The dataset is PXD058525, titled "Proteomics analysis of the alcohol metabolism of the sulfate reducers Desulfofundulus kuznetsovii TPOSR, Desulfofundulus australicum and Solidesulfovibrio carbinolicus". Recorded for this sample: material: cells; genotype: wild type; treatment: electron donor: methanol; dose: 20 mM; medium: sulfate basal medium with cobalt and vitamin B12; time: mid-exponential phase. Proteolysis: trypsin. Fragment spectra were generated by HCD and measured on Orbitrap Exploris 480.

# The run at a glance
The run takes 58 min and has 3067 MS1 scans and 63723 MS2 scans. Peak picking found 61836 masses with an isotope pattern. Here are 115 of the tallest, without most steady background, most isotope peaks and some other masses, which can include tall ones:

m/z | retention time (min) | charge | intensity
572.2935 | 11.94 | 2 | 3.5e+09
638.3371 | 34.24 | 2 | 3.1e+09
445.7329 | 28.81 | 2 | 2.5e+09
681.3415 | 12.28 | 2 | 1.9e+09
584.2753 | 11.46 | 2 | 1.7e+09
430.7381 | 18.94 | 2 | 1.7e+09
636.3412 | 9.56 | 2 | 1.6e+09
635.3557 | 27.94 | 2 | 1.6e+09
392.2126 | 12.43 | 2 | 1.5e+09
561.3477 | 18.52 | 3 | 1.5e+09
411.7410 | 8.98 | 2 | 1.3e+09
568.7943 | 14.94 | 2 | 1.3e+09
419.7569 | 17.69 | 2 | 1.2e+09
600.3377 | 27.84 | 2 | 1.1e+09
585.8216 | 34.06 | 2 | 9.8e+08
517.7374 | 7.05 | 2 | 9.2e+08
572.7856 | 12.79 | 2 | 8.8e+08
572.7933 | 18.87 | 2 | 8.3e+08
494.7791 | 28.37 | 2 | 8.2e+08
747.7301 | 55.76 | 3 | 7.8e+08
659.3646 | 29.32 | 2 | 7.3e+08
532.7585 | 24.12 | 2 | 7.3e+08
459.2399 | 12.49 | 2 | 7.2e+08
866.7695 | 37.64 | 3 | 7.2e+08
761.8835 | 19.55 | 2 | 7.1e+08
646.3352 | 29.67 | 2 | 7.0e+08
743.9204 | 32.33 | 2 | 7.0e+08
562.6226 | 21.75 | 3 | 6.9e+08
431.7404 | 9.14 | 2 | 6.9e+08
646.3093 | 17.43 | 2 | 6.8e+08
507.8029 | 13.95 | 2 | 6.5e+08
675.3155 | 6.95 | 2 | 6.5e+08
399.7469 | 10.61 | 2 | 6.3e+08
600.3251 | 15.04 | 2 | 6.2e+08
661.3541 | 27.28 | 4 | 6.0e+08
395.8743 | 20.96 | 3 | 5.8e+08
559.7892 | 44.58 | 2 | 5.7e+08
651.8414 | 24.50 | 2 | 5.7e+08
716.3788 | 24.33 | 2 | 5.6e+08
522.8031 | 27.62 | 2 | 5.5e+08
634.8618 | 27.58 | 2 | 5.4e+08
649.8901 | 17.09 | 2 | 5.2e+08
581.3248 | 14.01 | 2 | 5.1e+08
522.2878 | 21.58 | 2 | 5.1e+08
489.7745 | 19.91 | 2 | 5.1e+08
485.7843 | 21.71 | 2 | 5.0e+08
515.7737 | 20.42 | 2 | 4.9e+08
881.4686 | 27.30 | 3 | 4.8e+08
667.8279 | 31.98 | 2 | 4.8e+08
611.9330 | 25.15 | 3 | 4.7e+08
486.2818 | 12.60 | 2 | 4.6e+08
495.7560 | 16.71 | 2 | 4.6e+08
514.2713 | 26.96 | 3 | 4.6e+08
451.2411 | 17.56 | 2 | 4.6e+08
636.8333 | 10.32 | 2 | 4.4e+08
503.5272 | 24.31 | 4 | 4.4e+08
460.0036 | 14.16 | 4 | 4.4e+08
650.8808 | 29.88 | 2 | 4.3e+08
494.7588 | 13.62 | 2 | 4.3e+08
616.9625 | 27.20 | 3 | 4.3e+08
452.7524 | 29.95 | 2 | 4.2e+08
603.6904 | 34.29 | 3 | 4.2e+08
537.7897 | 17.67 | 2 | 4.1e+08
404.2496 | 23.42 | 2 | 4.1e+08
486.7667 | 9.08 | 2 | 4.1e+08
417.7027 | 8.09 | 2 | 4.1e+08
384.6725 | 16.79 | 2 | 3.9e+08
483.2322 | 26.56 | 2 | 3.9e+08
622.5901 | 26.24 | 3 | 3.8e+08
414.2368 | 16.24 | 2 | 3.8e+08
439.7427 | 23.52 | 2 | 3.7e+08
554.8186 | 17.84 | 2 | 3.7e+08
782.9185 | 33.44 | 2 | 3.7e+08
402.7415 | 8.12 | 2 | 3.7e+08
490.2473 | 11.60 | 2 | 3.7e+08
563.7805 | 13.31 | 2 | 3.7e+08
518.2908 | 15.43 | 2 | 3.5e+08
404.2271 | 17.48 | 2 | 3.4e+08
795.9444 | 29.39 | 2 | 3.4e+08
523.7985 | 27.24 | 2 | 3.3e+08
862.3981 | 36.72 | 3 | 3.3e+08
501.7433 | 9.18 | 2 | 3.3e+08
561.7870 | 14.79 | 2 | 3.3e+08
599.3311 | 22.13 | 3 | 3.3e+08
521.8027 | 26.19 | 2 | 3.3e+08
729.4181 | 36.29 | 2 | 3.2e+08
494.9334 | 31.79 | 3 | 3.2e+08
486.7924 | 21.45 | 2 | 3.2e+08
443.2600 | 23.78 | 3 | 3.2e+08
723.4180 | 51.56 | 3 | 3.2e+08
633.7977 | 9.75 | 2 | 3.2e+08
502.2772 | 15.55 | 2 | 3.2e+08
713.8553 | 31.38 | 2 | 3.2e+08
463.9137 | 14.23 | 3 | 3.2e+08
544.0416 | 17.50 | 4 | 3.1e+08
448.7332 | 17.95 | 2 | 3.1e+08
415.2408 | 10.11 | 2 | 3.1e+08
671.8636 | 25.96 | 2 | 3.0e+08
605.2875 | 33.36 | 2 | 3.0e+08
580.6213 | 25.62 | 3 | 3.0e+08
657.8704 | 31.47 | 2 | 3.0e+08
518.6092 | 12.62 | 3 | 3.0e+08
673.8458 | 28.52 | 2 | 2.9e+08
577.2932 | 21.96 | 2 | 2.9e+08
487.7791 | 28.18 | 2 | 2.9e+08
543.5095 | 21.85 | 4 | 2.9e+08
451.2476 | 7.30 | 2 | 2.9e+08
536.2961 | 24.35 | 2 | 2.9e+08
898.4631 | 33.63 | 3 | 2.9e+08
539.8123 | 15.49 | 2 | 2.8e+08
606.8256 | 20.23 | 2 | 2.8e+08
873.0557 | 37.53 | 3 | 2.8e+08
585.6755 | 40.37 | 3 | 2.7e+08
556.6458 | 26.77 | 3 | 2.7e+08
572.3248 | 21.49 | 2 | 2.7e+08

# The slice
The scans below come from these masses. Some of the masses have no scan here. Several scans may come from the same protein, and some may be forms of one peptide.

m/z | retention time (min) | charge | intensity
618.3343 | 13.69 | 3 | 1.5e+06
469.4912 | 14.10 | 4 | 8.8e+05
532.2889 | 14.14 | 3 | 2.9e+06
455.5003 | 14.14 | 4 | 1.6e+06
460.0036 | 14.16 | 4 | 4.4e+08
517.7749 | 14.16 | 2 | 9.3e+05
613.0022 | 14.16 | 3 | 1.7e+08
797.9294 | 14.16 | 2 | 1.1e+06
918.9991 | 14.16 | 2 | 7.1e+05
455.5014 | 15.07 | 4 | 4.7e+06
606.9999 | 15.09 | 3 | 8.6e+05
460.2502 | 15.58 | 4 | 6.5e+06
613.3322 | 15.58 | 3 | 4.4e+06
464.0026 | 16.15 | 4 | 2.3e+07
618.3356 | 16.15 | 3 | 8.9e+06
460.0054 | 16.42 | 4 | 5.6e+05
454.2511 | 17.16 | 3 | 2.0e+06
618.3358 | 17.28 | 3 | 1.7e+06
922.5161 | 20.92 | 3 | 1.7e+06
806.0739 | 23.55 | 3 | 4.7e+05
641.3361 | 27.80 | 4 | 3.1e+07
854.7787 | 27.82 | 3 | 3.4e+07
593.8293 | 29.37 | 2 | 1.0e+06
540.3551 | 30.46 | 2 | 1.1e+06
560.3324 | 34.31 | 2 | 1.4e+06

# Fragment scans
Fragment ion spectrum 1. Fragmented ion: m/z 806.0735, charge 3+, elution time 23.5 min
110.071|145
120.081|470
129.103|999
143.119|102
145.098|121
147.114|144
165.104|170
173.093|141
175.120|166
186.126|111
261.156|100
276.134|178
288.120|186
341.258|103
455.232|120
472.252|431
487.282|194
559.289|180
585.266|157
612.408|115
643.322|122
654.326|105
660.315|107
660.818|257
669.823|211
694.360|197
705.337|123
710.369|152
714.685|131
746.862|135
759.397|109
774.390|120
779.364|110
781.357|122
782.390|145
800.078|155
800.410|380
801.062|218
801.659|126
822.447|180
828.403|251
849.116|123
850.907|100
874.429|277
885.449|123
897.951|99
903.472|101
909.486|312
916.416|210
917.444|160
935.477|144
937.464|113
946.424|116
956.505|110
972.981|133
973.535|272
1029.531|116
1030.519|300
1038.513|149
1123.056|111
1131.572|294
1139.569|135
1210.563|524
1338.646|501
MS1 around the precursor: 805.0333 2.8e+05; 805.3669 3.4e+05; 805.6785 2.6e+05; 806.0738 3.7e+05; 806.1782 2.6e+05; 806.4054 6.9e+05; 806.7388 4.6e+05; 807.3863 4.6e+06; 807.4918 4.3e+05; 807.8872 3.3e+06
Top candidate: ATDAGKDAADKLQTGVDSLSPNNK
ID confidence: 99%
Ion assignments: 129.103: y1-H2O+, 145.098: a2+, 147.114: y1+, 173.093: b2+, 261.156: y2+, 288.120: b3+, 455.232: y4-NH3+, 472.252: y4+, 559.289: y5+, 643.322: b13++, 710.369: y21+++, 759.397: y7+, 782.390: y23+++, 800.078: parent-H2O+++, 800.410: parent-H2O+++ isotope, 874.429: y8+, 916.416: b10+, 972.981: b20++, 1029.531: y20++, 1030.519: y10+, 1131.572: y11+, 1139.569: b12-H2O+

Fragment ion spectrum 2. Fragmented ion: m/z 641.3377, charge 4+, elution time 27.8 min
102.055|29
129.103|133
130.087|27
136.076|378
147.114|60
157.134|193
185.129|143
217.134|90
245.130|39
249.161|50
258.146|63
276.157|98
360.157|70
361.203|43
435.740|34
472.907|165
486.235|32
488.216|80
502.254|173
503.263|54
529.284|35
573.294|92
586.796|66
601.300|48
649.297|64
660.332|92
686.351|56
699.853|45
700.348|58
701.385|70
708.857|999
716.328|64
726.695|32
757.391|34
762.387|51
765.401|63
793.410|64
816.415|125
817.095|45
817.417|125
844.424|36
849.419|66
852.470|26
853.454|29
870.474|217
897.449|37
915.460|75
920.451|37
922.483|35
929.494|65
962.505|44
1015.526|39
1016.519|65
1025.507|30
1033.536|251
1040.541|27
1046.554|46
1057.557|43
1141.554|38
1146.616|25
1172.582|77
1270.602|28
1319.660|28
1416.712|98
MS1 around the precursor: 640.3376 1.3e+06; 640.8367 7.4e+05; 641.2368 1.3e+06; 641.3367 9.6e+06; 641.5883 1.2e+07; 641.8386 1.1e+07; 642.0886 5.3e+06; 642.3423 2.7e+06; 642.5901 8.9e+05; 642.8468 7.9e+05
Top candidate: LASLKGNGEYIPFDQIDKAPEEK
ID confidence: 99%
Ion assignments: 102.055: immonium E, 129.103: y1-H2O+, 130.087: y1-NH3+, 136.076: immonium Y, 147.114: y1+, 157.134: a2+, 185.129: b2+, 217.134: int(PF-CO), 245.130: int(PF), 258.146: y2-H2O+, 276.157: y2+, 360.157: int(PFD), 435.740: b9++, 472.907: y12+++, 488.216: int(PFDQ), 502.254: y4+, 529.284: y9++, 573.294: y5+, 586.796: y10++, 601.300: int(PFDQI), 660.332: y11++, 699.853: y12-H2O++, 700.348: y12-NH3++, 701.385: y6+, 708.857: y12++, 716.328: int(PFDQID), 726.695: y19+++, 765.401: y13++, 793.410: y21+++, 816.415: y7+, 817.417: b15++, 852.470: b9-H2O+, 853.454: b9-NH3+, 870.474: b9+, 929.494: y8+, 1015.526: b10-H2O+, 1016.519: b10-NH3+, 1025.507: y18++, 1033.536: b10+, 1040.541: y9-NH3+, 1057.557: y9+, 1146.616: b11+, 1172.582: y10+, 1319.660: y11+, 1416.712: y12+

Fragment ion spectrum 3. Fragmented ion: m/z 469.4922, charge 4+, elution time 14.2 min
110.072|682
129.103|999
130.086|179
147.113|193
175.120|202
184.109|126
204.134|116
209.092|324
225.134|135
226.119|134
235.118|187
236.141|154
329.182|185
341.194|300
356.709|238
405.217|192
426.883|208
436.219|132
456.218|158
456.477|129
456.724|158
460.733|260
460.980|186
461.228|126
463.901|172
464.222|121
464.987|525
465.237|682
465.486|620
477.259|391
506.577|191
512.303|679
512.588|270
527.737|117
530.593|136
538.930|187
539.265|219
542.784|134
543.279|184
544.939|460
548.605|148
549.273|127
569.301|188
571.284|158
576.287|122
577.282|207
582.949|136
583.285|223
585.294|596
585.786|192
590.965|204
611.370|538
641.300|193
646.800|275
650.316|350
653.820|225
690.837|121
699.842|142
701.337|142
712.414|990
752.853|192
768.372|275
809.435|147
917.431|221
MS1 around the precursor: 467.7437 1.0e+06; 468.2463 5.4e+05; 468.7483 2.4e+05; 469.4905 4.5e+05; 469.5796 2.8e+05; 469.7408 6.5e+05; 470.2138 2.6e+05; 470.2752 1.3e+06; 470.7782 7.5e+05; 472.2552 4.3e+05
Top candidate: not identified

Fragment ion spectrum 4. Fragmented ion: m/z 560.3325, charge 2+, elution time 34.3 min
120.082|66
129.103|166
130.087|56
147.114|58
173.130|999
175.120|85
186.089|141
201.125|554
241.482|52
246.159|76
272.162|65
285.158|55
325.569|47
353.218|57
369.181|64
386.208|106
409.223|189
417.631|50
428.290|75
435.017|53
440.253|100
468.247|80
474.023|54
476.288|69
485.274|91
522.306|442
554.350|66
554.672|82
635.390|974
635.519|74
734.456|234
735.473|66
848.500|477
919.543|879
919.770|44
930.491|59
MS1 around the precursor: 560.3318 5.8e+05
Top candidate: SLANVLLYAR
ID confidence: 99%
Ion assignments: 173.130: a2+, 175.120: y1+, 186.089: int(AN), 201.125: b2+, 246.159: y2+, 272.162: b3+, 285.158: int(ANV), 369.181: b4-NH3+, 386.208: b4+, 409.223: y3+, 468.247: b5-NH3+, 485.274: b5+, 522.306: y4+, 635.390: y5+, 734.456: y6+, 848.500: y7+, 919.543: y8+

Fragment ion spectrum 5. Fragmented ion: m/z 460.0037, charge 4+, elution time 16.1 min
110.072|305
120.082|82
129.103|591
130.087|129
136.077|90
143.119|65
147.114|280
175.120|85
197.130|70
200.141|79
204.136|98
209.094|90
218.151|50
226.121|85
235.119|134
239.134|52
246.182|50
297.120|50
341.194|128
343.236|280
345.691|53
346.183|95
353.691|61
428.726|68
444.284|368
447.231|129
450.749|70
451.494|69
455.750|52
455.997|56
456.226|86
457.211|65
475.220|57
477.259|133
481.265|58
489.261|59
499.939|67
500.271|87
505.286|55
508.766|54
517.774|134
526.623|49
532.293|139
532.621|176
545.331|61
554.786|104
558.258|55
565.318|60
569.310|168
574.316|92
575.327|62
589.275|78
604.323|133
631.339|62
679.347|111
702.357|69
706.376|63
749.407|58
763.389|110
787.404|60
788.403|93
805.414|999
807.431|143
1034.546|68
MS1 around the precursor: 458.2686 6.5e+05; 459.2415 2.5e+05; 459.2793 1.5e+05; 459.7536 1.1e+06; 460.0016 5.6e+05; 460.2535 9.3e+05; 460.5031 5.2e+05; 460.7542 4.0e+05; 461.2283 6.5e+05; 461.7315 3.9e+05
Top candidate: NKPHVNIGTIGHIDHGK
ID confidence: 99%
Ion assignments: 110.072: immonium H, 129.103: y1-H2O+, 130.087: y1-NH3+, 147.114: y1+, 204.136: y2+, 226.121: b2-NH3+, 239.134: b4++, 341.194: y3+, 345.691: b6++, 353.691: y6++, 455.750: parent-NH3++++, 455.997: parent-NH3++++ isotope, 456.226: y4+, 477.259: b4+, 481.265: b9++, 489.261: y9++, 499.939: y14+++, 500.271: y14+++ isotope, 508.766: y10-H2O++, 517.774: y10++, 532.293: y15+++, 565.318: y11-H2O++, 569.310: y5+, 574.316: y11++, 631.339: y12++, 706.376: y6+, 749.407: y14++, 763.389: y7+, 1034.546: y10+

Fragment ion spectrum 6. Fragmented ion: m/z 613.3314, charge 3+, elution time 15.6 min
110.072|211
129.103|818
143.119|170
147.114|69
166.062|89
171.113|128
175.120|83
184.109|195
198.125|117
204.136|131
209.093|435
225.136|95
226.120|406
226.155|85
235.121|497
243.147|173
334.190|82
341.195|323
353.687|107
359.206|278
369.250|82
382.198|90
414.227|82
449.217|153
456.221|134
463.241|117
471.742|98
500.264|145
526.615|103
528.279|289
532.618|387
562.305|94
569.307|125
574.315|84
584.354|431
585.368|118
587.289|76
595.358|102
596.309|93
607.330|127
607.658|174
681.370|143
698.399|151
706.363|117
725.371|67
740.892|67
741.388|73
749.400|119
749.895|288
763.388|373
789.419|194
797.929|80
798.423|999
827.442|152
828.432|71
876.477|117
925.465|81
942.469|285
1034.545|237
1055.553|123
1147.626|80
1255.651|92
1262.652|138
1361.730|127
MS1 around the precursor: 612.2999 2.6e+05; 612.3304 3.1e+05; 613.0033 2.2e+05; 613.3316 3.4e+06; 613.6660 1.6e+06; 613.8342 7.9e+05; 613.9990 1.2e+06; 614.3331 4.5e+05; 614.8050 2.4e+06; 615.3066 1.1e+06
Relative to scan 5, the neutral mass is about 0.99 Da heavier. Shared peaks include scan 5's y3+, y4+, y5+, y6+, y6++, y7+, y10+ and y11++. Moved by the same mass, divided by the ion's charge: that scan's y14++ to 749.895, y14+++ to 500.264, y15+++ to 532.618.
Top candidate: NKPHVN[Deamidated]IGTIGHIDHGK
ID confidence: 99%
Ion assignments: 110.072: immonium H, 129.103: y1-H2O+, 143.119: int(IG-CO), 147.114: y1+, 171.113: int(IG), 204.136: y2+, 225.136: b2-H2O+, 226.120: b2-NH3+, 226.155: int(KP), 235.121: int(PH), 243.147: b2+, 334.190: int(PHV), 341.195: y3+, 353.687: y6++, 382.198: y7++, 449.217: int(PHVN[Deamidated]), 456.221: y4+, 500.264: y14+++, 532.618: y15+++, 562.305: int(PHVN[Deamidated]I), 569.307: y5+, 574.315: y11++, 607.330: parent-H2O+++, 607.658: parent-NH3+++, 681.370: y13++, 706.363: y6+, 740.892: b14-NH3++, 741.388: y14-NH3++, 749.400: b14++, 749.895: y14++, 763.388: y7+, 789.419: y15-H2O++, 798.423: y15++, 876.477: y8+, 1034.545: y10+, 1147.626: y11+, 1262.652: y12+, 1361.730: y13+

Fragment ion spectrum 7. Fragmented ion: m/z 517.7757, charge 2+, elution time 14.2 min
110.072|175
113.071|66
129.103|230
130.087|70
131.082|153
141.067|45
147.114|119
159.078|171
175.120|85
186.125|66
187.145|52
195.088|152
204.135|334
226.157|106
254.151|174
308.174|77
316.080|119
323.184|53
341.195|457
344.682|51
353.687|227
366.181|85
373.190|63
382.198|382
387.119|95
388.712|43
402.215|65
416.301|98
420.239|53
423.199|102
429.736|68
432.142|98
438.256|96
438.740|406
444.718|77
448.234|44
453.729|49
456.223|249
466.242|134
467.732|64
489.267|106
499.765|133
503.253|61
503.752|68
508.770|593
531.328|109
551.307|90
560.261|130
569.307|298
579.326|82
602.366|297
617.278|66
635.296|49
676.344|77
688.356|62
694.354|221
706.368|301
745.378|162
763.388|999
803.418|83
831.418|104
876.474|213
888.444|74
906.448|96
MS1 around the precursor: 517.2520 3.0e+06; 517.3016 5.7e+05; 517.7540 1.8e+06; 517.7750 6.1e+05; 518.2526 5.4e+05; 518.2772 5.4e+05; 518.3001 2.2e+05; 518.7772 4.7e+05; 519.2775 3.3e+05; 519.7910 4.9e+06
Compared with scan 5, the neutral mass is about 802.45 Da lighter. The peaks in common include that scan's y2+, y3+, y4+, y5+, y6+, y6++, y7+ and y9++.
Top candidate: GTIGHIDHGK
ID confidence: 99%
Ion assignments: 110.072: immonium H, 129.103: y1-H2O+, 130.087: y1-NH3+, 131.082: a2+, 141.067: b2-H2O+, 147.114: y1+, 159.078: b2+, 186.125: y2-H2O+, 195.088: int(GH), 204.135: y2+, 254.151: b3-H2O+, 308.174: int(IGH), 323.184: y3-H2O+, 341.195: y3+, 344.682: y6-H2O++, 353.687: y6++, 366.181: int(HID), 373.190: y7-H2O++, 382.198: y7++, 423.199: int(GHID), 429.736: y8-H2O++, 438.740: y8++, 444.718: b9++, 448.234: b5-H2O+, 456.223: y4+, 466.242: b5+, 489.267: y9++, 508.770: parent-H2O++, 569.307: y5+, 579.326: b6+, 676.344: b7-H2O+, 688.356: y6-H2O+, 694.354: b7+, 706.368: y6+, 745.378: y7-H2O+, 763.388: y7+, 803.418: a8+, 831.418: b8+, 876.474: y8+, 888.444: b9+

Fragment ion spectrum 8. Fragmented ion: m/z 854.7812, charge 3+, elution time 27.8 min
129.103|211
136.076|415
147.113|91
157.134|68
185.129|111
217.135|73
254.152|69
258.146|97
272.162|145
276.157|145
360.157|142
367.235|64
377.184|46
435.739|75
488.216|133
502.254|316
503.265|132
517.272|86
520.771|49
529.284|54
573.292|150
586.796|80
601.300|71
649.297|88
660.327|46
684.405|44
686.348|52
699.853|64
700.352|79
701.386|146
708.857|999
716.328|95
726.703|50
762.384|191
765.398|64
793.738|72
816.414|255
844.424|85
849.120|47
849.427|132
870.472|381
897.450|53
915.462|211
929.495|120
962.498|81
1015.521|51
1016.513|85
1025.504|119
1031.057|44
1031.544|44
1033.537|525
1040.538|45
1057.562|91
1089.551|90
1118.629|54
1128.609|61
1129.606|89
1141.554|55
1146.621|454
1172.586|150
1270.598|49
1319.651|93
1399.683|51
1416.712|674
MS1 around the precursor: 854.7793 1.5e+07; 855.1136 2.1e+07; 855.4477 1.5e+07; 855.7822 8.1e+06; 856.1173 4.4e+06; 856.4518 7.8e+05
Same neutral mass as scan 2, in a different charge state and at about the same time. Recurring here: that scan's y10+, y10++, y11+, y11++, y12+, y12++, y13++ and y18++.
Top candidate: LASLKGNGEYIPFDQIDKAPEEK
ID confidence: 99%
Ion assignments: 129.103: y1-H2O+, 136.076: immonium Y, 147.113: y1+, 157.134: a2+, 185.129: b2+, 254.152: b3-H2O+, 258.146: y2-H2O+, 272.162: b3+, 276.157: y2+, 360.157: int(PFD), 367.235: b4-H2O+, 435.739: b9++, 488.216: int(PFDQ), 502.254: y4+, 517.272: b10++, 520.771: y9-NH3++, 529.284: y9++, 573.292: y5+, 586.796: y10++, 601.300: int(PFDQI), 660.327: y11++, 684.405: b7+, 699.853: y12-H2O++, 700.352: y12-H2O++ isotope, 701.386: y6+, 708.857: y12++, 716.328: int(PFDQID), 765.398: y13++, 816.414: y7+, 870.472: b9+, 929.495: y8+, 1015.521: b10-H2O+, 1016.513: b10-NH3+, 1025.504: y18++, 1033.537: b10+, 1040.538: y9-NH3+, 1057.562: y9+, 1089.551: y19++, 1118.629: a11+, 1128.609: b11-H2O+, 1146.621: b11+, 1172.586: y10+, 1319.651: y11+, 1399.683: y12-NH3+, 1416.712: y12+

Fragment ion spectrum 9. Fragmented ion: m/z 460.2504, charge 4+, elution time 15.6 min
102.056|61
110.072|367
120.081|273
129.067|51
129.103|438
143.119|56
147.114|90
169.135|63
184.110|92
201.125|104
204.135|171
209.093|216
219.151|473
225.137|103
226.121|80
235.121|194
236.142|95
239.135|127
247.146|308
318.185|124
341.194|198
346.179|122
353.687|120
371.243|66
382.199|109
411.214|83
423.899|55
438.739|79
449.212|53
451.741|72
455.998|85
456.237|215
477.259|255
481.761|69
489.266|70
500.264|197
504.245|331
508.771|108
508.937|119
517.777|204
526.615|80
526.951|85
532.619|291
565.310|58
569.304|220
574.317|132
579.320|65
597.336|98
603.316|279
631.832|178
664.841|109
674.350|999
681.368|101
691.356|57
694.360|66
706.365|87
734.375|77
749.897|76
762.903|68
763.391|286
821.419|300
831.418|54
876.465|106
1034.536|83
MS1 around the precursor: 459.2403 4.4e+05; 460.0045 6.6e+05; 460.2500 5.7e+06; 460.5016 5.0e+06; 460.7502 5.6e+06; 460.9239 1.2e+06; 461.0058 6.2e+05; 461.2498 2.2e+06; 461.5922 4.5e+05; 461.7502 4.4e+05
The same neutral mass as scan 6, in a different charge state and at about the same time. Shared peaks include scan 6's y7++, y8+, y10+, y11++, y13++, y14++, y14+++ and y15+++.
Top candidate: NKPHVN[Deamidated]IGTIGHIDHGK
ID confidence: 99%
Ion assignments: 110.072: immonium H, 129.103: y1-H2O+, 147.114: y1+, 204.135: y2+, 225.137: b2-H2O+, 226.121: b2-NH3+, 235.121: int(PH), 239.135: b4++, 341.194: y3+, 346.179: b6++, 353.687: y6++, 382.199: y7++, 423.899: b12+++, 438.739: y8++, 455.998: parent-NH3++++, 477.259: b4+, 481.761: b9++, 489.266: y9++, 500.264: y14+++, 508.771: y10-H2O++, 517.777: y10++, 532.619: y15+++, 565.310: y11-H2O++, 569.304: y5+, 574.317: y11++, 631.832: y12++, 681.368: y13++, 691.356: b6+, 706.365: y6+, 749.897: y14++, 763.391: y7+, 876.465: y8+, 1034.536: y10+

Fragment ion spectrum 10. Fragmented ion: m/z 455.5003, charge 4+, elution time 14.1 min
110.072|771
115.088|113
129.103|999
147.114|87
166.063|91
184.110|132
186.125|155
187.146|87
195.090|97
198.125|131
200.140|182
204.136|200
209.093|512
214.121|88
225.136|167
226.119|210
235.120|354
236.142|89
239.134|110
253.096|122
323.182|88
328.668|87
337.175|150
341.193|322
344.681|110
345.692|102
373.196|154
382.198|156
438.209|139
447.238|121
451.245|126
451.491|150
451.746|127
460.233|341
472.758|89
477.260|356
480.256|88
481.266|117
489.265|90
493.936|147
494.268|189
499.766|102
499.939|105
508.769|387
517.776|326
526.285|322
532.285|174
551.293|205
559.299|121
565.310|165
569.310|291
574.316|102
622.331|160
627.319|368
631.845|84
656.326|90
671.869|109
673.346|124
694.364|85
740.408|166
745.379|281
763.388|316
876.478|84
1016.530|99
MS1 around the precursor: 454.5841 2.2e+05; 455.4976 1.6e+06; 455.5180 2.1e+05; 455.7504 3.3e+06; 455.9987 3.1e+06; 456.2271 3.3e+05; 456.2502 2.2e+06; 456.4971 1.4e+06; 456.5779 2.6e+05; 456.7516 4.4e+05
Top candidate: none found

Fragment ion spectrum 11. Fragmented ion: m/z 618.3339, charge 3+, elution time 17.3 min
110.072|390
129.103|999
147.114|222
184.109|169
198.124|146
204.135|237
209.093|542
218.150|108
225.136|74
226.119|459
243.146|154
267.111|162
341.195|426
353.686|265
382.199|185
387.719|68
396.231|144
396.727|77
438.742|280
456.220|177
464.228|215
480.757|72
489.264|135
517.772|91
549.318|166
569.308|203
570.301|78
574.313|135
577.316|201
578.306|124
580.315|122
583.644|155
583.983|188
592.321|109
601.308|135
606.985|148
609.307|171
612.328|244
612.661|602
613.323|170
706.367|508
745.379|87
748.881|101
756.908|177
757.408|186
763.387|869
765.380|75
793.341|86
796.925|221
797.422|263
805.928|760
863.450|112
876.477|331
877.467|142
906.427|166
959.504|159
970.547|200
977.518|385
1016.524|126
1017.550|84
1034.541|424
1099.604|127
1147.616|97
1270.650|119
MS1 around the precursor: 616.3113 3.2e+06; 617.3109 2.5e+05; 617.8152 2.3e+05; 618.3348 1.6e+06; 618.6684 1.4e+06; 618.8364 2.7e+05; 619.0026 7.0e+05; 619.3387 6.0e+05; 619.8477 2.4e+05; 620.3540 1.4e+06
Relative to scan 5, this peptide measures about 15.99 Da heavier. Shared peaks include that scan's y1+, y2+, y3+, y4+, y5+, y7+, y10+ and y10++. Shifted by that mass, divided by the ion's charge: scan 5's b6++ to 353.686, b9++ to 489.264, y14++ to 757.408.
Top candidate: NKPH[Oxidation]VNIGTIGHIDHGK
ID confidence: 65%
Also possible: NKP[Oxidation]HVNIGTIGHIDHGK 10%
Ion assignments, assuming the first: 110.072: immonium H, 129.103: y1-H2O+, 147.114: y1+, 204.135: y2+, 225.136: b2-H2O+, 226.119: b2-NH3+, 243.146: b2+, 341.195: y3+, 353.686: b6++, 382.199: y7++, 438.742: b8++, 456.220: y4+, 464.228: int(PH[Oxidation]VN), 480.757: b9-NH3++, 489.264: b9++, 517.772: y10++, 569.308: y5+, 574.313: b11++, 577.316: int(PH[Oxidation]VNI), 580.315: y16+++, 592.321: b5+, 612.328: parent-H2O+++, 612.661: parent-NH3+++, 706.367: b6+, 745.379: y7-H2O+, 748.881: y14-NH3++, 756.908: b14++, 757.408: y14++, 763.387: y7+, 796.925: y15-H2O++, 797.422: y15-NH3++, 805.928: y15++, 876.477: b8+, 959.504: b9-H2O+, 977.518: b9+, 1016.524: y10-H2O+, 1034.541: y10+, 1147.616: b11+

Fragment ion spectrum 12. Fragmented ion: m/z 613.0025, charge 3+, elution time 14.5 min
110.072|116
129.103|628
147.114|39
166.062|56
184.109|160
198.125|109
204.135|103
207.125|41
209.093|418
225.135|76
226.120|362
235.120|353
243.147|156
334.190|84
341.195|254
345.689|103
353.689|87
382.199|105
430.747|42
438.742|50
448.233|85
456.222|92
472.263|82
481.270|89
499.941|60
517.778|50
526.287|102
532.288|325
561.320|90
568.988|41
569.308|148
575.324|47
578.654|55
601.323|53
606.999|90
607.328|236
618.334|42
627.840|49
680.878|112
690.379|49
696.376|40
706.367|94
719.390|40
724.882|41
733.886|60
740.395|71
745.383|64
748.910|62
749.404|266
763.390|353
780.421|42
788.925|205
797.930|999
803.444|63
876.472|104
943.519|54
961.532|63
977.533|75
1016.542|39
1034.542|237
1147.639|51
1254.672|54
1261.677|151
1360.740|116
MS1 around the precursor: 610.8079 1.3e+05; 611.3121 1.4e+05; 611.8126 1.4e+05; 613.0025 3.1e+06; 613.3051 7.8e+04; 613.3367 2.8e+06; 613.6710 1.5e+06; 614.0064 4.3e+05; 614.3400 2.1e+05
The same neutral mass as scan 5, at another charge, but 2 min earlier. Shared peaks include scan 5's y6+, y6++, y7+, y10+, y10++, y14++, y14+++ and y15+++.
Top candidate: NKPHVNIGTIGHIDHGK
ID confidence: 99%
Ion assignments: 110.072: immonium H, 129.103: y1-H2O+, 147.114: y1+, 204.135: y2+, 207.125: int(PH-CO), 225.135: b2-H2O+, 226.120: b2-NH3+, 235.120: int(PH), 243.147: b2+, 334.190: int(PHV), 341.195: y3+, 345.689: b6++, 353.689: y6++, 382.199: y7++, 430.747: b8++, 438.742: y8++, 448.233: int(PHVN), 456.222: y4+, 472.263: b9-H2O++, 481.270: b9++, 499.941: y14+++, 517.778: y10++, 532.288: y15+++, 561.320: int(PHVNI), 569.308: y5+, 606.999: parent-H2O+++, 607.328: parent-NH3+++, 680.878: y13++, 690.379: b6+, 706.367: y6+, 740.395: b14-NH3++, 745.383: y7-H2O+, 748.910: b14++, 749.404: y14++, 763.390: y7+, 788.925: y15-H2O++, 797.930: y15++, 803.444: b7+, 876.472: y8+, 943.519: b9-H2O+, 961.532: b9+, 977.533: y9+, 1016.542: y10-H2O+, 1034.542: y10+, 1147.639: y11+, 1261.677: y12+, 1360.740: y13+

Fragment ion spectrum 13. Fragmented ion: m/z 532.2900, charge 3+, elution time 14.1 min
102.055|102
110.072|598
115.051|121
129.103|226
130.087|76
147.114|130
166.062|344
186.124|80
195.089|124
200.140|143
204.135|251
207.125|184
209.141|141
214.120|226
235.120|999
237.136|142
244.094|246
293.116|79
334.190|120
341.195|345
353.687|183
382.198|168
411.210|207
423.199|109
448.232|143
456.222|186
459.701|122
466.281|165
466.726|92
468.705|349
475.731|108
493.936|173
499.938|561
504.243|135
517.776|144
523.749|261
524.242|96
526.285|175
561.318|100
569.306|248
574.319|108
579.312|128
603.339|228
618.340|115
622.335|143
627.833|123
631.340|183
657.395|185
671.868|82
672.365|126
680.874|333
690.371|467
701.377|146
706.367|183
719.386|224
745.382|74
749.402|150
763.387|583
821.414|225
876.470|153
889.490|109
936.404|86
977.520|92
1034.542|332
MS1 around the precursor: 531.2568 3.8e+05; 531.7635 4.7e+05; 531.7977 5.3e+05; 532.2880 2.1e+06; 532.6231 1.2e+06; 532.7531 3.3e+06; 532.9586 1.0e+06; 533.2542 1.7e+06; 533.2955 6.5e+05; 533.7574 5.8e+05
Relative to scan 12, this peptide measures about 242.14 Da lighter. Shared peaks include that scan's y7++, y8+, y9+, y10+, y10++, y13++, y14++ and y14+++. Shifted by that mass, divided by the ion's charge: scan 12's b6+ to 448.232 (b4+ here), b7+ to 561.318 (b5+ here), b9+ to 719.386 (b7+ here), b14++ to 627.833 (b12++ here).
Top candidate: PHVNIGTIGHIDHGK
ID confidence: 99%
Ion assignments: 110.072: immonium H, 129.103: y1-H2O+, 130.087: y1-NH3+, 147.114: y1+, 186.124: y2-H2O+, 195.089: int(GH), 204.135: y2+, 207.125: a2+, 209.141: int(HV-CO), 214.120: int(VN), 235.120: b2+, 237.136: int(HV), 334.190: b3+, 341.195: y3+, 353.687: y6++, 382.198: y7++, 423.199: int(GHID), 448.232: b4+, 456.222: y4+, 499.938: y14+++, 517.776: y10++, 526.285: parent-H2O+++, 561.318: b5+, 569.306: y5+, 574.319: y11++, 618.340: b6+, 622.335: y12-H2O++, 627.833: b12++, 631.340: y12++, 671.868: y13-H2O++, 672.365: y13-NH3++, 680.874: y13++, 701.377: b7-H2O+, 706.367: y6+, 719.386: b7+, 745.382: y7-H2O+, 749.402: y14++, 763.387: y7+, 876.470: y8+, 889.490: b9+, 977.520: y9+, 1034.542: y10+

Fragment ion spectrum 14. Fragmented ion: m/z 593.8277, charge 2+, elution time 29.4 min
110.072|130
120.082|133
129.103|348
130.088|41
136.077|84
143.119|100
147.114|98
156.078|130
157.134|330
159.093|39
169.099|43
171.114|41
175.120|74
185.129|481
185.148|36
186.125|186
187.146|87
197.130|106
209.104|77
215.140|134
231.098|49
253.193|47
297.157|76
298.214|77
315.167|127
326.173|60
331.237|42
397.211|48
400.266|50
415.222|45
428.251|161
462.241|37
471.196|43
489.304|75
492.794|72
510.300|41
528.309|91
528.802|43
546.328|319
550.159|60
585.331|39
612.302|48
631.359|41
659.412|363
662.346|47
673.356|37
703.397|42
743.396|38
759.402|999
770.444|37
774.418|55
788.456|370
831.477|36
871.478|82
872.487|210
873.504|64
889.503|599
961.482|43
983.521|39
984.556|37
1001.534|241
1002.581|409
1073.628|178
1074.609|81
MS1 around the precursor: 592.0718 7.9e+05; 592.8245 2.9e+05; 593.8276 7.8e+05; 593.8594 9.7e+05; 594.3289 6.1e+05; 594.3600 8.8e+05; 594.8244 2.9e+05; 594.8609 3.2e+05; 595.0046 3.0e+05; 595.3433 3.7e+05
Top candidate: GKEIPWLMGR
ID confidence: 99%
Ion assignments: 159.093: immonium W, 169.099: b2-NH3+, 175.120: y1+, 186.125: b2+, 297.157: b3-H2O+, 315.167: b3+, 428.251: b4+, 662.346: y5+, 759.402: y6+, 872.487: y7+, 983.521: y8-H2O+, 1001.534: y8+

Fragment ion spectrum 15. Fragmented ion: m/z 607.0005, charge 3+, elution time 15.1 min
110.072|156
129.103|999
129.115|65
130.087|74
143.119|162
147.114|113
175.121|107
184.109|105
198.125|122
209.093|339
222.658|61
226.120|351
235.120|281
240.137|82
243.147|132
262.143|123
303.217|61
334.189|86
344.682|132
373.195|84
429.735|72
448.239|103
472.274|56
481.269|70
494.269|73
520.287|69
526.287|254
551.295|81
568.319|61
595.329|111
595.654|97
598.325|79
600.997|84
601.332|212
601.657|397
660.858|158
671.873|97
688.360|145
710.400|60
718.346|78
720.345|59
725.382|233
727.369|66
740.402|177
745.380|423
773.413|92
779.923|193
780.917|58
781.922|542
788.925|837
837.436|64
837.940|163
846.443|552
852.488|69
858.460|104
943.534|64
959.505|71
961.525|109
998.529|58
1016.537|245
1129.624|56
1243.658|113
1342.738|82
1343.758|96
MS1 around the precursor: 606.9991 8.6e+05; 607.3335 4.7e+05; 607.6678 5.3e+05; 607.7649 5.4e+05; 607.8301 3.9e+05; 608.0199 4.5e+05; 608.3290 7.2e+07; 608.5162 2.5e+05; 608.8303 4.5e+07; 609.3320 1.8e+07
Compared with scan 12, the neutral mass is about 18.01 Da lighter. Shared peaks include scan 12's b2+, b9+, b9++ and y1+. Moved by the same mass, divided by the ion's charge: scan 12's y5+ to 551.295, y6+ to 688.360, y6++ to 344.682, y7+ to 745.380, y7++ to 373.195.
Top candidate: NKPHVNIGTIGHID[Dehydrated]HGK
ID confidence: 85%
Ion assignments: 110.072: immonium H, 129.103: y1-H2O+, 130.087: y1-NH3+, 147.114: y1+, 226.120: b2-NH3+, 243.147: b2+, 334.189: int(PHV), 344.682: y6++, 373.195: y7++, 429.735: y8++, 481.269: b9++, 526.287: y15+++, 551.295: y5+, 600.997: parent-H2O+++, 601.332: parent-NH3+++, 671.873: y13++, 688.360: y6+, 727.369: y7-H2O+, 740.402: y14++, 745.380: y7+, 779.923: y15-H2O++, 788.925: y15++, 858.460: y8+, 943.534: b9-H2O+, 959.505: y9+, 961.525: b9+, 998.529: y10-H2O+, 1016.537: y10+, 1129.624: y11+, 1243.658: y12+, 1342.738: y13+

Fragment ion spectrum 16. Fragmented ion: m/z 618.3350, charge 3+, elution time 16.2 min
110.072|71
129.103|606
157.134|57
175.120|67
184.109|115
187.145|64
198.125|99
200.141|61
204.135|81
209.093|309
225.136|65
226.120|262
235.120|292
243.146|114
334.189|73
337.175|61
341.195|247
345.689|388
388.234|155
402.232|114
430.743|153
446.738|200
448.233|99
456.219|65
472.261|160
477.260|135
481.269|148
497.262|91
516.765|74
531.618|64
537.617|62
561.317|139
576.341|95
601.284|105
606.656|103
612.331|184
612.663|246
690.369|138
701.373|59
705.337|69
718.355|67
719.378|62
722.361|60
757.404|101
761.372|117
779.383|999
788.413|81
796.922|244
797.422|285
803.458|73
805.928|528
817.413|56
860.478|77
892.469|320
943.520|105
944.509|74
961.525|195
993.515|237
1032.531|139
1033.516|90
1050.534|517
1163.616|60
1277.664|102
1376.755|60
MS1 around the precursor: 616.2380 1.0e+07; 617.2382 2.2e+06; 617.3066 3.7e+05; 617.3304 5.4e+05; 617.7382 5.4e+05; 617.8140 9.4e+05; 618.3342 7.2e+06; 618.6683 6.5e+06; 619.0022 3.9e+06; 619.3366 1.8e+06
Relative to scan 5, this peptide measures about 16.00 Da heavier. The peaks in common include that scan's b4+, b6++, b9++, y2+, y3+ and y4+. Shifted by that mass, divided by the ion's charge: scan 5's y6+ to 722.361, y7+ to 779.383, y9++ to 497.262, y10+ to 1050.534, y14++ to 757.404.
Top candidate: NKPHVNIGTIGH[Oxidation]IDHGK
ID confidence: 75%
Ion assignments: 110.072: immonium H, 129.103: y1-H2O+, 204.135: y2+, 225.136: b2-H2O+, 226.120: b2-NH3+, 235.120: int(PH), 243.146: b2+, 334.189: int(PHV), 337.175: b6-NH3++, 341.195: y3+, 345.689: b6++, 402.232: b7++, 430.743: b8++, 446.738: y8++, 448.233: int(PHVN), 456.219: y4+, 472.261: b9-H2O++, 477.260: b4+, 481.269: b9++, 497.262: y9++, 516.765: y10-H2O++, 537.617: y15+++, 561.317: int(PHVNI), 612.331: parent-H2O+++, 612.663: parent-NH3+++, 690.369: b6+, 705.337: y6-NH3+, 722.361: y6+, 757.404: y14++, 761.372: y7-H2O+, 779.383: y7+, 796.922: y15-H2O++, 797.422: y15-NH3++, 803.458: b7+, 805.928: y15++, 860.478: b8+, 892.469: y8+, 943.520: b9-H2O+, 961.525: b9+, 993.515: y9+, 1032.531: y10-H2O+, 1033.516: y10-NH3+, 1050.534: y10+, 1163.616: y11+, 1277.664: y12+

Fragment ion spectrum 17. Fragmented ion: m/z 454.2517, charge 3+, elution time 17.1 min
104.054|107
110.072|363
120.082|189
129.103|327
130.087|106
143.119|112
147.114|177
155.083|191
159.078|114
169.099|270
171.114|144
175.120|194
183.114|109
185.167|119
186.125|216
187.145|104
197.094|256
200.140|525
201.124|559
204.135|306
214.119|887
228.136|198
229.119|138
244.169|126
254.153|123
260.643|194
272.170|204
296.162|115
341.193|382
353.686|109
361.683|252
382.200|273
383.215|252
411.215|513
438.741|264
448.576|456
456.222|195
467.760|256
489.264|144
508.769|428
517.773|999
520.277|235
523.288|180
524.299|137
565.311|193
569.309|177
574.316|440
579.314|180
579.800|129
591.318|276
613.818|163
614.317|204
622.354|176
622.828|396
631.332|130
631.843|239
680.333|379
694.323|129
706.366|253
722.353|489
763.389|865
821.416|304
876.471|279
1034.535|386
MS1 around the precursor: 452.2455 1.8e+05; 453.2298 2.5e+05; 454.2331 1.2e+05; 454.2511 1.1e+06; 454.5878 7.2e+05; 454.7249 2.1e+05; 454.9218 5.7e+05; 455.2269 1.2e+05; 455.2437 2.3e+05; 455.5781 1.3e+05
Against scan 13, this peptide measures about 234.11 Da lighter. Shared peaks include that scan's y6++, y7+, y7++, y8+, y10+, y10++, y11++ and y12++. Shifted by that mass: that scan's b4+ to 214.119 (b2+ here).
Top candidate: VNIGTIGHIDHGK
ID confidence: 99%
Ion assignments: 110.072: immonium H, 129.103: y1-H2O+, 130.087: y1-NH3+, 143.119: int(IG-CO), 147.114: y1+, 159.078: int(GT), 171.114: int(IG), 186.125: a2+, 197.094: b2-NH3+, 200.140: int(NI-CO), 201.124: int(ID-CO), 204.135: y2+, 214.119: b2+, 228.136: int(NI), 229.119: int(ID), 341.193: y3+, 353.686: y6++, 382.200: y7++, 383.215: y11+++, 438.741: y8++, 448.576: parent-NH3+++, 456.222: y4+, 489.264: y9++, 508.769: y10-H2O++, 517.773: y10++, 565.311: y11-H2O++, 569.309: y5+, 574.316: y11++, 579.314: b11++, 622.828: y12-NH3++, 631.332: y12++, 706.366: y6+, 763.389: y7+, 876.471: y8+, 1034.535: y10+

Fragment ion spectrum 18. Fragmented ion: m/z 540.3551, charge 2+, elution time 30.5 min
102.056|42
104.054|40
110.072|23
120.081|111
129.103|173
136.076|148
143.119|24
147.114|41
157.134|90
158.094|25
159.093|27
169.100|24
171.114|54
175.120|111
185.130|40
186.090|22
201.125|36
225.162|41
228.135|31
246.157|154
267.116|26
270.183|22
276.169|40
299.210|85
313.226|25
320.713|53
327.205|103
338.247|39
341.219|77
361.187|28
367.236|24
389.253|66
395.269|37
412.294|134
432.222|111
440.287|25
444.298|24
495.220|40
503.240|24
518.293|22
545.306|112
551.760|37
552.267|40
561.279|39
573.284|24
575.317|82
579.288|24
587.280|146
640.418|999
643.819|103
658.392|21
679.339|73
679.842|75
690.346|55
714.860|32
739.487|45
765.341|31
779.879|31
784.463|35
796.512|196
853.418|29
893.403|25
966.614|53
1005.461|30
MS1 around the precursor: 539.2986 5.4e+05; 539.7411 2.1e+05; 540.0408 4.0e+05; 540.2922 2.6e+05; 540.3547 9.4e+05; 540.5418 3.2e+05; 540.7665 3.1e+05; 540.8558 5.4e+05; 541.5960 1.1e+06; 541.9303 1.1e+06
Top candidate: LGLGVPVAVVR
ID confidence: 99%
Ion assignments: 143.119: a2+, 158.094: y1-NH3+, 171.114: b2+, 175.120: y1+, 228.135: int(GLG), 270.183: int(LGV), 313.226: a4+, 320.713: y6++, 327.205: int(GLGV), 341.219: b4+, 367.236: int(LGVP), 412.294: a5+, 440.287: b5+, 444.298: y4+, 640.418: y6+, 739.487: y7+, 796.512: y8+, 966.614: y10+

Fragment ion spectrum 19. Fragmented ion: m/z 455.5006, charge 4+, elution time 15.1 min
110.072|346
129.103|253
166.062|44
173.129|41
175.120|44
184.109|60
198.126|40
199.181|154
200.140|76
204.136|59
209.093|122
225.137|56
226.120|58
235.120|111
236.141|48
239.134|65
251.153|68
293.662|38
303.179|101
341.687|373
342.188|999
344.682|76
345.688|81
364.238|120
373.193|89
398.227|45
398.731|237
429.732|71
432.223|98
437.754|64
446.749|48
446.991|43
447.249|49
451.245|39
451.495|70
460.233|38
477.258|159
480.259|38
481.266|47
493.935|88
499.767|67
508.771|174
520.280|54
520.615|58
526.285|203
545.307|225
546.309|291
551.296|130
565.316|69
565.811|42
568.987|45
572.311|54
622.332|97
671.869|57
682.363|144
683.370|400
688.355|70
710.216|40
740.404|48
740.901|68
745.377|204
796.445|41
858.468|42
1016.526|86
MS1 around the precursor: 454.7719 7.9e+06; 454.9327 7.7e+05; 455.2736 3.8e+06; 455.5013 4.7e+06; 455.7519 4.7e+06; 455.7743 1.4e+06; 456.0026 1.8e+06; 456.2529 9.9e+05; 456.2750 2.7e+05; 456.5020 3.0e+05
Same neutral mass as scan 15, at another charge and at about the same time. Shared peaks include that scan's y7+, y7++, y8+, y8++, y10+, y13++, y14++ and y15+++.
Top candidate: NKPHVNIGTIGHID[Dehydrated]HGK
ID confidence: 85%
Ion assignments: 110.072: immonium H, 129.103: y1-H2O+, 204.136: y2+, 225.137: b2-H2O+, 226.120: b2-NH3+, 239.134: b4++, 344.682: y6++, 345.688: b6++, 373.193: y7++, 429.732: y8++, 451.245: parent-NH3++++, 451.495: parent-NH3++++ isotope, 460.233: b4-NH3+, 477.258: b4+, 480.259: y9++, 481.266: b9++, 493.935: y14+++, 499.767: y10-H2O++, 508.771: y10++, 526.285: y15+++, 551.296: y5+, 565.316: y11++, 568.987: y16+++, 622.332: y12++, 671.869: y13++, 688.355: y6+, 740.404: y14++, 740.901: y14++ isotope, 745.377: y7+, 858.468: y8+, 1016.526: y10+

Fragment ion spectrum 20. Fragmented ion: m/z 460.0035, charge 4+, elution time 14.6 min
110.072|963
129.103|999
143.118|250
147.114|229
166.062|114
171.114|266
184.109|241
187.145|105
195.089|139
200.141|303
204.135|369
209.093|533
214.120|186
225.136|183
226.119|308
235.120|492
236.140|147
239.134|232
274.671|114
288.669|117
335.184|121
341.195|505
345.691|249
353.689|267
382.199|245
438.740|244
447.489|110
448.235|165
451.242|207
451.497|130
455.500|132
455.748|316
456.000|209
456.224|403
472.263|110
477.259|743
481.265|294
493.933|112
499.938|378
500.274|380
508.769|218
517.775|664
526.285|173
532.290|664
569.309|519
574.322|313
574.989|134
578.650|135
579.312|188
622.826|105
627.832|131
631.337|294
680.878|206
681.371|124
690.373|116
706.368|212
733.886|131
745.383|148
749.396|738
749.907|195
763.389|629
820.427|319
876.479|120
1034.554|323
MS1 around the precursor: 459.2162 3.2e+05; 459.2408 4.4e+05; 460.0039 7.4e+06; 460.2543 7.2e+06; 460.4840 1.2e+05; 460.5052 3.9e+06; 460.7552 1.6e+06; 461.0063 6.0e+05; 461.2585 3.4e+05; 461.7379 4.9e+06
Same neutral mass as scan 12, at another charge and at about the same time. Shared peaks include scan 12's y8+, y8++, y10+, y10++, y13++, y14++, y14+++ and y15+++.
Top candidate: NKPHVNIGTIGHIDHGK
ID confidence: 99%
Ion assignments: 110.072: immonium H, 129.103: y1-H2O+, 143.118: int(IG-CO), 147.114: y1+, 171.114: int(IG), 195.089: int(GH), 204.135: y2+, 214.120: int(VN), 225.136: b2-H2O+, 226.119: b2-NH3+, 235.120: int(PH), 239.134: b4++, 288.669: b5++, 341.195: y3+, 345.691: b6++, 353.689: y6++, 382.199: y7++, 438.740: y8++, 448.235: int(PHVN), 455.500: parent-H2O++++, 455.748: parent-NH3++++, 456.000: parent-NH3++++ isotope, 456.224: y4+, 472.263: b9-H2O++, 477.259: b4+, 481.265: b9++, 499.938: y14+++, 500.274: y14+++ isotope, 508.769: y10-H2O++, 517.775: y10++, 532.290: y15+++, 569.309: y5+, 574.322: y11++, 574.989: y16+++, 622.826: y12-NH3++, 631.337: y12++, 680.878: y13++, 690.373: b6+, 706.368: y6+, 745.383: y7-H2O+, 749.396: y14++, 763.389: y7+, 876.479: y8+, 1034.554: y10+

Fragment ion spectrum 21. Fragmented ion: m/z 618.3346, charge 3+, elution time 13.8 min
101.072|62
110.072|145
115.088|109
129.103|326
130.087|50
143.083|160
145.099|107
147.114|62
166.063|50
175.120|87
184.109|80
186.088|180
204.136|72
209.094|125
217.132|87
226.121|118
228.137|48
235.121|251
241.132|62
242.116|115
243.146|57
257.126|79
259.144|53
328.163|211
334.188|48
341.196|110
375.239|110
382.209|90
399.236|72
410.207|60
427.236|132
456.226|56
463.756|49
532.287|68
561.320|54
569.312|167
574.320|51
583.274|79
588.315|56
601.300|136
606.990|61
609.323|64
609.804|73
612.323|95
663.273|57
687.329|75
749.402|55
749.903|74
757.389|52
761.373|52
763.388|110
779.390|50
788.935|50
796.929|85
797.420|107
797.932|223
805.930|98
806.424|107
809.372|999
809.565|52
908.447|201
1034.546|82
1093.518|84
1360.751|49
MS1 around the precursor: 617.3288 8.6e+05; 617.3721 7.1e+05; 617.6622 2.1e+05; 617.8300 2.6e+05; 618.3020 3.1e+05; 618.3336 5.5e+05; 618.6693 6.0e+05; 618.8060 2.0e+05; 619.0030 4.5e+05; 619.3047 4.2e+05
Top candidate: NKP[Oxidation]HVNIGTIGHIDHGK
ID confidence: 40%
Also possible: NKPH[Oxidation]VNIGTIGHIDHGK 25%
Ion assignments, assuming the first: 110.072: immonium H, 129.103: y1-H2O+, 130.087: y1-NH3+, 147.114: y1+, 204.136: y2+, 226.121: b2-NH3+, 243.146: b2+, 341.196: y3+, 456.226: y4+, 569.312: y5+, 574.320: b11++, 612.323: parent-H2O+++, 749.402: y14++, 749.903: y14++ isotope, 763.388: y7+, 796.929: y15-H2O++, 797.420: y15-NH3++, 805.930: y15++, 1034.546: y10+, 1360.751: y13+

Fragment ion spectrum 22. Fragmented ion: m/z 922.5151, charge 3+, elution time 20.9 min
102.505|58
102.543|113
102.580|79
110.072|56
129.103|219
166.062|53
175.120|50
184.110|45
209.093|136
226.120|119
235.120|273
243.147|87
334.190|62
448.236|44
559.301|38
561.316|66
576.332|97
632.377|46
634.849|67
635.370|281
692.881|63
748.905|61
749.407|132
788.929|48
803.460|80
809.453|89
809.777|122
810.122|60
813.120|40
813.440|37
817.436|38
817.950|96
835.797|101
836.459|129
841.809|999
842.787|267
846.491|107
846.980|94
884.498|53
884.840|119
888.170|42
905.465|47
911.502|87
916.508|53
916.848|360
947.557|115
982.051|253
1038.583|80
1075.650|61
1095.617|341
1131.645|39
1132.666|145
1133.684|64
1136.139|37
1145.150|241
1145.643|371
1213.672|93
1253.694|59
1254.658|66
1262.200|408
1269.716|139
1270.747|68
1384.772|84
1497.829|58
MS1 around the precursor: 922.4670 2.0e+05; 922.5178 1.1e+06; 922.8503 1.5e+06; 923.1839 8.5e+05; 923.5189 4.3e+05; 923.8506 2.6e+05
Compared with scan 5, the neutral mass is about 928.54 Da heavier. Moved by the same mass: scan 5's y1+ to 1075.650 (y10+ here), y2+ to 1132.666 (y11+ here), y3+ to 1269.716 (y12+ here), y4+ to 1384.772 (y13+ here), y5+ to 1497.829 (y14+ here).
Top candidate: NKPHVNIGTIGHIDHGKTTLTAAITR
ID confidence: 99%
Ion assignments: 110.072: immonium H, 175.120: y1+, 226.120: b2-NH3+, 235.120: int(PH), 243.147: b2+, 334.190: int(PHV), 448.236: int(PHVN), 559.301: b5-NH3+, 561.316: int(PHVNI), 576.332: b5+, 632.377: y6+, 634.849: b12++, 635.370: y12++, 692.881: y13++, 748.905: b14++, 803.460: b7+, 809.453: y15-NH3++, 817.436: b15++, 817.950: y15++, 846.491: y8+, 884.498: y25+++, 884.840: y25+++ isotope, 916.508: parent-H2O+++, 916.848: parent-NH3+++, 947.557: y9+, 982.051: y19++, 1038.583: y20++, 1075.650: y10+, 1095.617: y21++, 1131.645: b11+, 1132.666: y11+, 1136.139: y22-H2O++, 1145.150: y22++, 1145.643: y22++ isotope, 1213.672: y23++, 1253.694: y24-NH3++, 1262.200: y24++, 1269.716: y12+, 1384.772: y13+, 1497.829: y14+

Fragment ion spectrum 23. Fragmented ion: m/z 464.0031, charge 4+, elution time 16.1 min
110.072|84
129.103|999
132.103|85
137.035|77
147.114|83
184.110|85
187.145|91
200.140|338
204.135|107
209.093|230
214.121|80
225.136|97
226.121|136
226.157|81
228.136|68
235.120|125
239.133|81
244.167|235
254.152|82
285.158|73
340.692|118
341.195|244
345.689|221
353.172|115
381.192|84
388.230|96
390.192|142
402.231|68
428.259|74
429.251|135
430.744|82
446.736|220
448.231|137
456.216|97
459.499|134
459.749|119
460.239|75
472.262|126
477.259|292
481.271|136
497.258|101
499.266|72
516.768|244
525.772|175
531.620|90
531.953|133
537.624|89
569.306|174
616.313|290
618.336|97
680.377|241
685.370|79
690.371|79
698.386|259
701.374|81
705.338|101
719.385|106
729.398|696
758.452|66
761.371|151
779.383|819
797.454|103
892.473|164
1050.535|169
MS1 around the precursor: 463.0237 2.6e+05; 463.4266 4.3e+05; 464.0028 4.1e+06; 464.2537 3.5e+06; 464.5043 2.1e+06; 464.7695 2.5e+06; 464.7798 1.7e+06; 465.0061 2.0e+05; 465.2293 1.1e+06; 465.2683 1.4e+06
Compared with scan 5, the neutral mass is about 16.00 Da heavier. The peaks in common include that scan's b4++, b6++, b9++, y1+, y2+, y3+, y4+ and y5+. Moved by the same mass, divided by the ion's charge: scan 5's y7+ to 779.383, y9++ to 497.258, y10+ to 1050.535, y10++ to 525.772, y15+++ to 537.624.
Top candidate: NKPHVNIGTIGH[Oxidation]IDHGK
ID confidence: 75%
Ion assignments: 110.072: immonium H, 129.103: y1-H2O+, 147.114: y1+, 200.140: int(NI-CO), 204.135: y2+, 214.121: int(VN), 225.136: b2-H2O+, 226.121: b2-NH3+, 226.157: int(KP), 228.136: int(NI), 235.120: int(PH), 239.133: b4++, 285.158: y5++, 341.195: y3+, 345.689: b6++, 353.172: y6-NH3++, 381.192: y7-H2O++, 390.192: y7++, 402.231: b7++, 430.744: b8++, 446.736: y8++, 448.231: int(PHVN), 456.216: y4+, 459.499: parent-H2O++++, 459.749: parent-NH3++++, 460.239: b4-NH3+, 472.262: b9-H2O++, 477.259: b4+, 481.271: b9++, 497.258: y9++, 516.768: y10-H2O++, 525.772: y10++, 537.624: y15+++, 569.306: y5+, 618.336: parent+++, 690.371: b6+, 705.338: y6-NH3+, 761.371: y7-H2O+, 779.383: y7+, 892.473: y8+, 1050.535: y10+

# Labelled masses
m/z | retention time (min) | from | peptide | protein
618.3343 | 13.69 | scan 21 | NKP[Oxidation]HVNIGTIGHIDHGK (only a guess) | tuf, if the peptide is right
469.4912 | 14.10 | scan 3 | no label | -
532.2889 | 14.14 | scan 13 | PHVNIGTIGHIDHGK | tuf
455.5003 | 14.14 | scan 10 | no label | -
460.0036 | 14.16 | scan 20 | NKPHVNIGTIGHIDHGK | tuf
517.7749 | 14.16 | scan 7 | GTIGHIDHGK | tuf
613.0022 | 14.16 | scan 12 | NKPHVNIGTIGHIDHGK | tuf
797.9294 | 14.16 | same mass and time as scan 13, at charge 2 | PHVNIGTIGHIDHGK | tuf
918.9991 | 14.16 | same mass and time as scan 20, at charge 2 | NKPHVNIGTIGHIDHGK | tuf
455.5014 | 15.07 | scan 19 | NKPHVNIGTIGHID[Dehydrated]HGK | tuf
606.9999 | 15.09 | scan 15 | NKPHVNIGTIGHID[Dehydrated]HGK | tuf
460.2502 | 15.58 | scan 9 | NKPHVN[Deamidated]IGTIGHIDHGK | tuf
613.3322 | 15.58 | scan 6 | NKPHVN[Deamidated]IGTIGHIDHGK | tuf
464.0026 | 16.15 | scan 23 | NKPHVNIGTIGH[Oxidation]IDHGK (uncertain) | tuf, if the peptide is right
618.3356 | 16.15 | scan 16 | NKPHVNIGTIGH[Oxidation]IDHGK (uncertain) | tuf, if the peptide is right
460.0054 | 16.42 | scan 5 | NKPHVNIGTIGHIDHGK | tuf
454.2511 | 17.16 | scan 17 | VNIGTIGHIDHGK | tuf
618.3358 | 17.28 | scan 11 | NKPH[Oxidation]VNIGTIGHIDHGK (uncertain) | tuf, if the peptide is right
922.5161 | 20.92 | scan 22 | NKPHVNIGTIGHIDHGKTTLTAAITR | tuf
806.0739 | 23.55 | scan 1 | ATDAGKDAADKLQTGVDSLSPNNK | Alpha/beta hydrolase (A0A4V0YR61)
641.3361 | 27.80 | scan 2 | LASLKGNGEYIPFDQIDKAPEEK | tuf
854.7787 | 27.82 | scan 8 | LASLKGNGEYIPFDQIDKAPEEK | tuf
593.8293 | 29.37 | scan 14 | GKEIPWLMGR | Alpha/beta hydrolase (A0A4V0YR61)
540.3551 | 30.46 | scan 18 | LGLGVPVAVVR | Alpha/beta hydrolase (A0A4V0YR61)
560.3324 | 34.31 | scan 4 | SLANVLLYAR | Alpha/beta hydrolase (A0A4V0YR61)

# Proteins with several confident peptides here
- Scans 1, 4, 14 and 18: 4 peptides of Alpha/beta hydrolase (C3Y92_16170, A0A4V0YR61, Solidesulfovibrio carbinolicus). These scans cover residues 153-162, 171-180, 218-228 and 526-549 of its 628 residues.
- Scans 2, 5, 6, 7, 8, 9, 12, 13, 15, 17, 19, 20 and 22: 6 peptides of Elongation factor Tu (tuf, A0A4P6HN18, Solidesulfovibrio carbinolicus). These scans cover residues 9-57 of its 397 residues. Scans 11, 16, 21 and 23 may belong here too.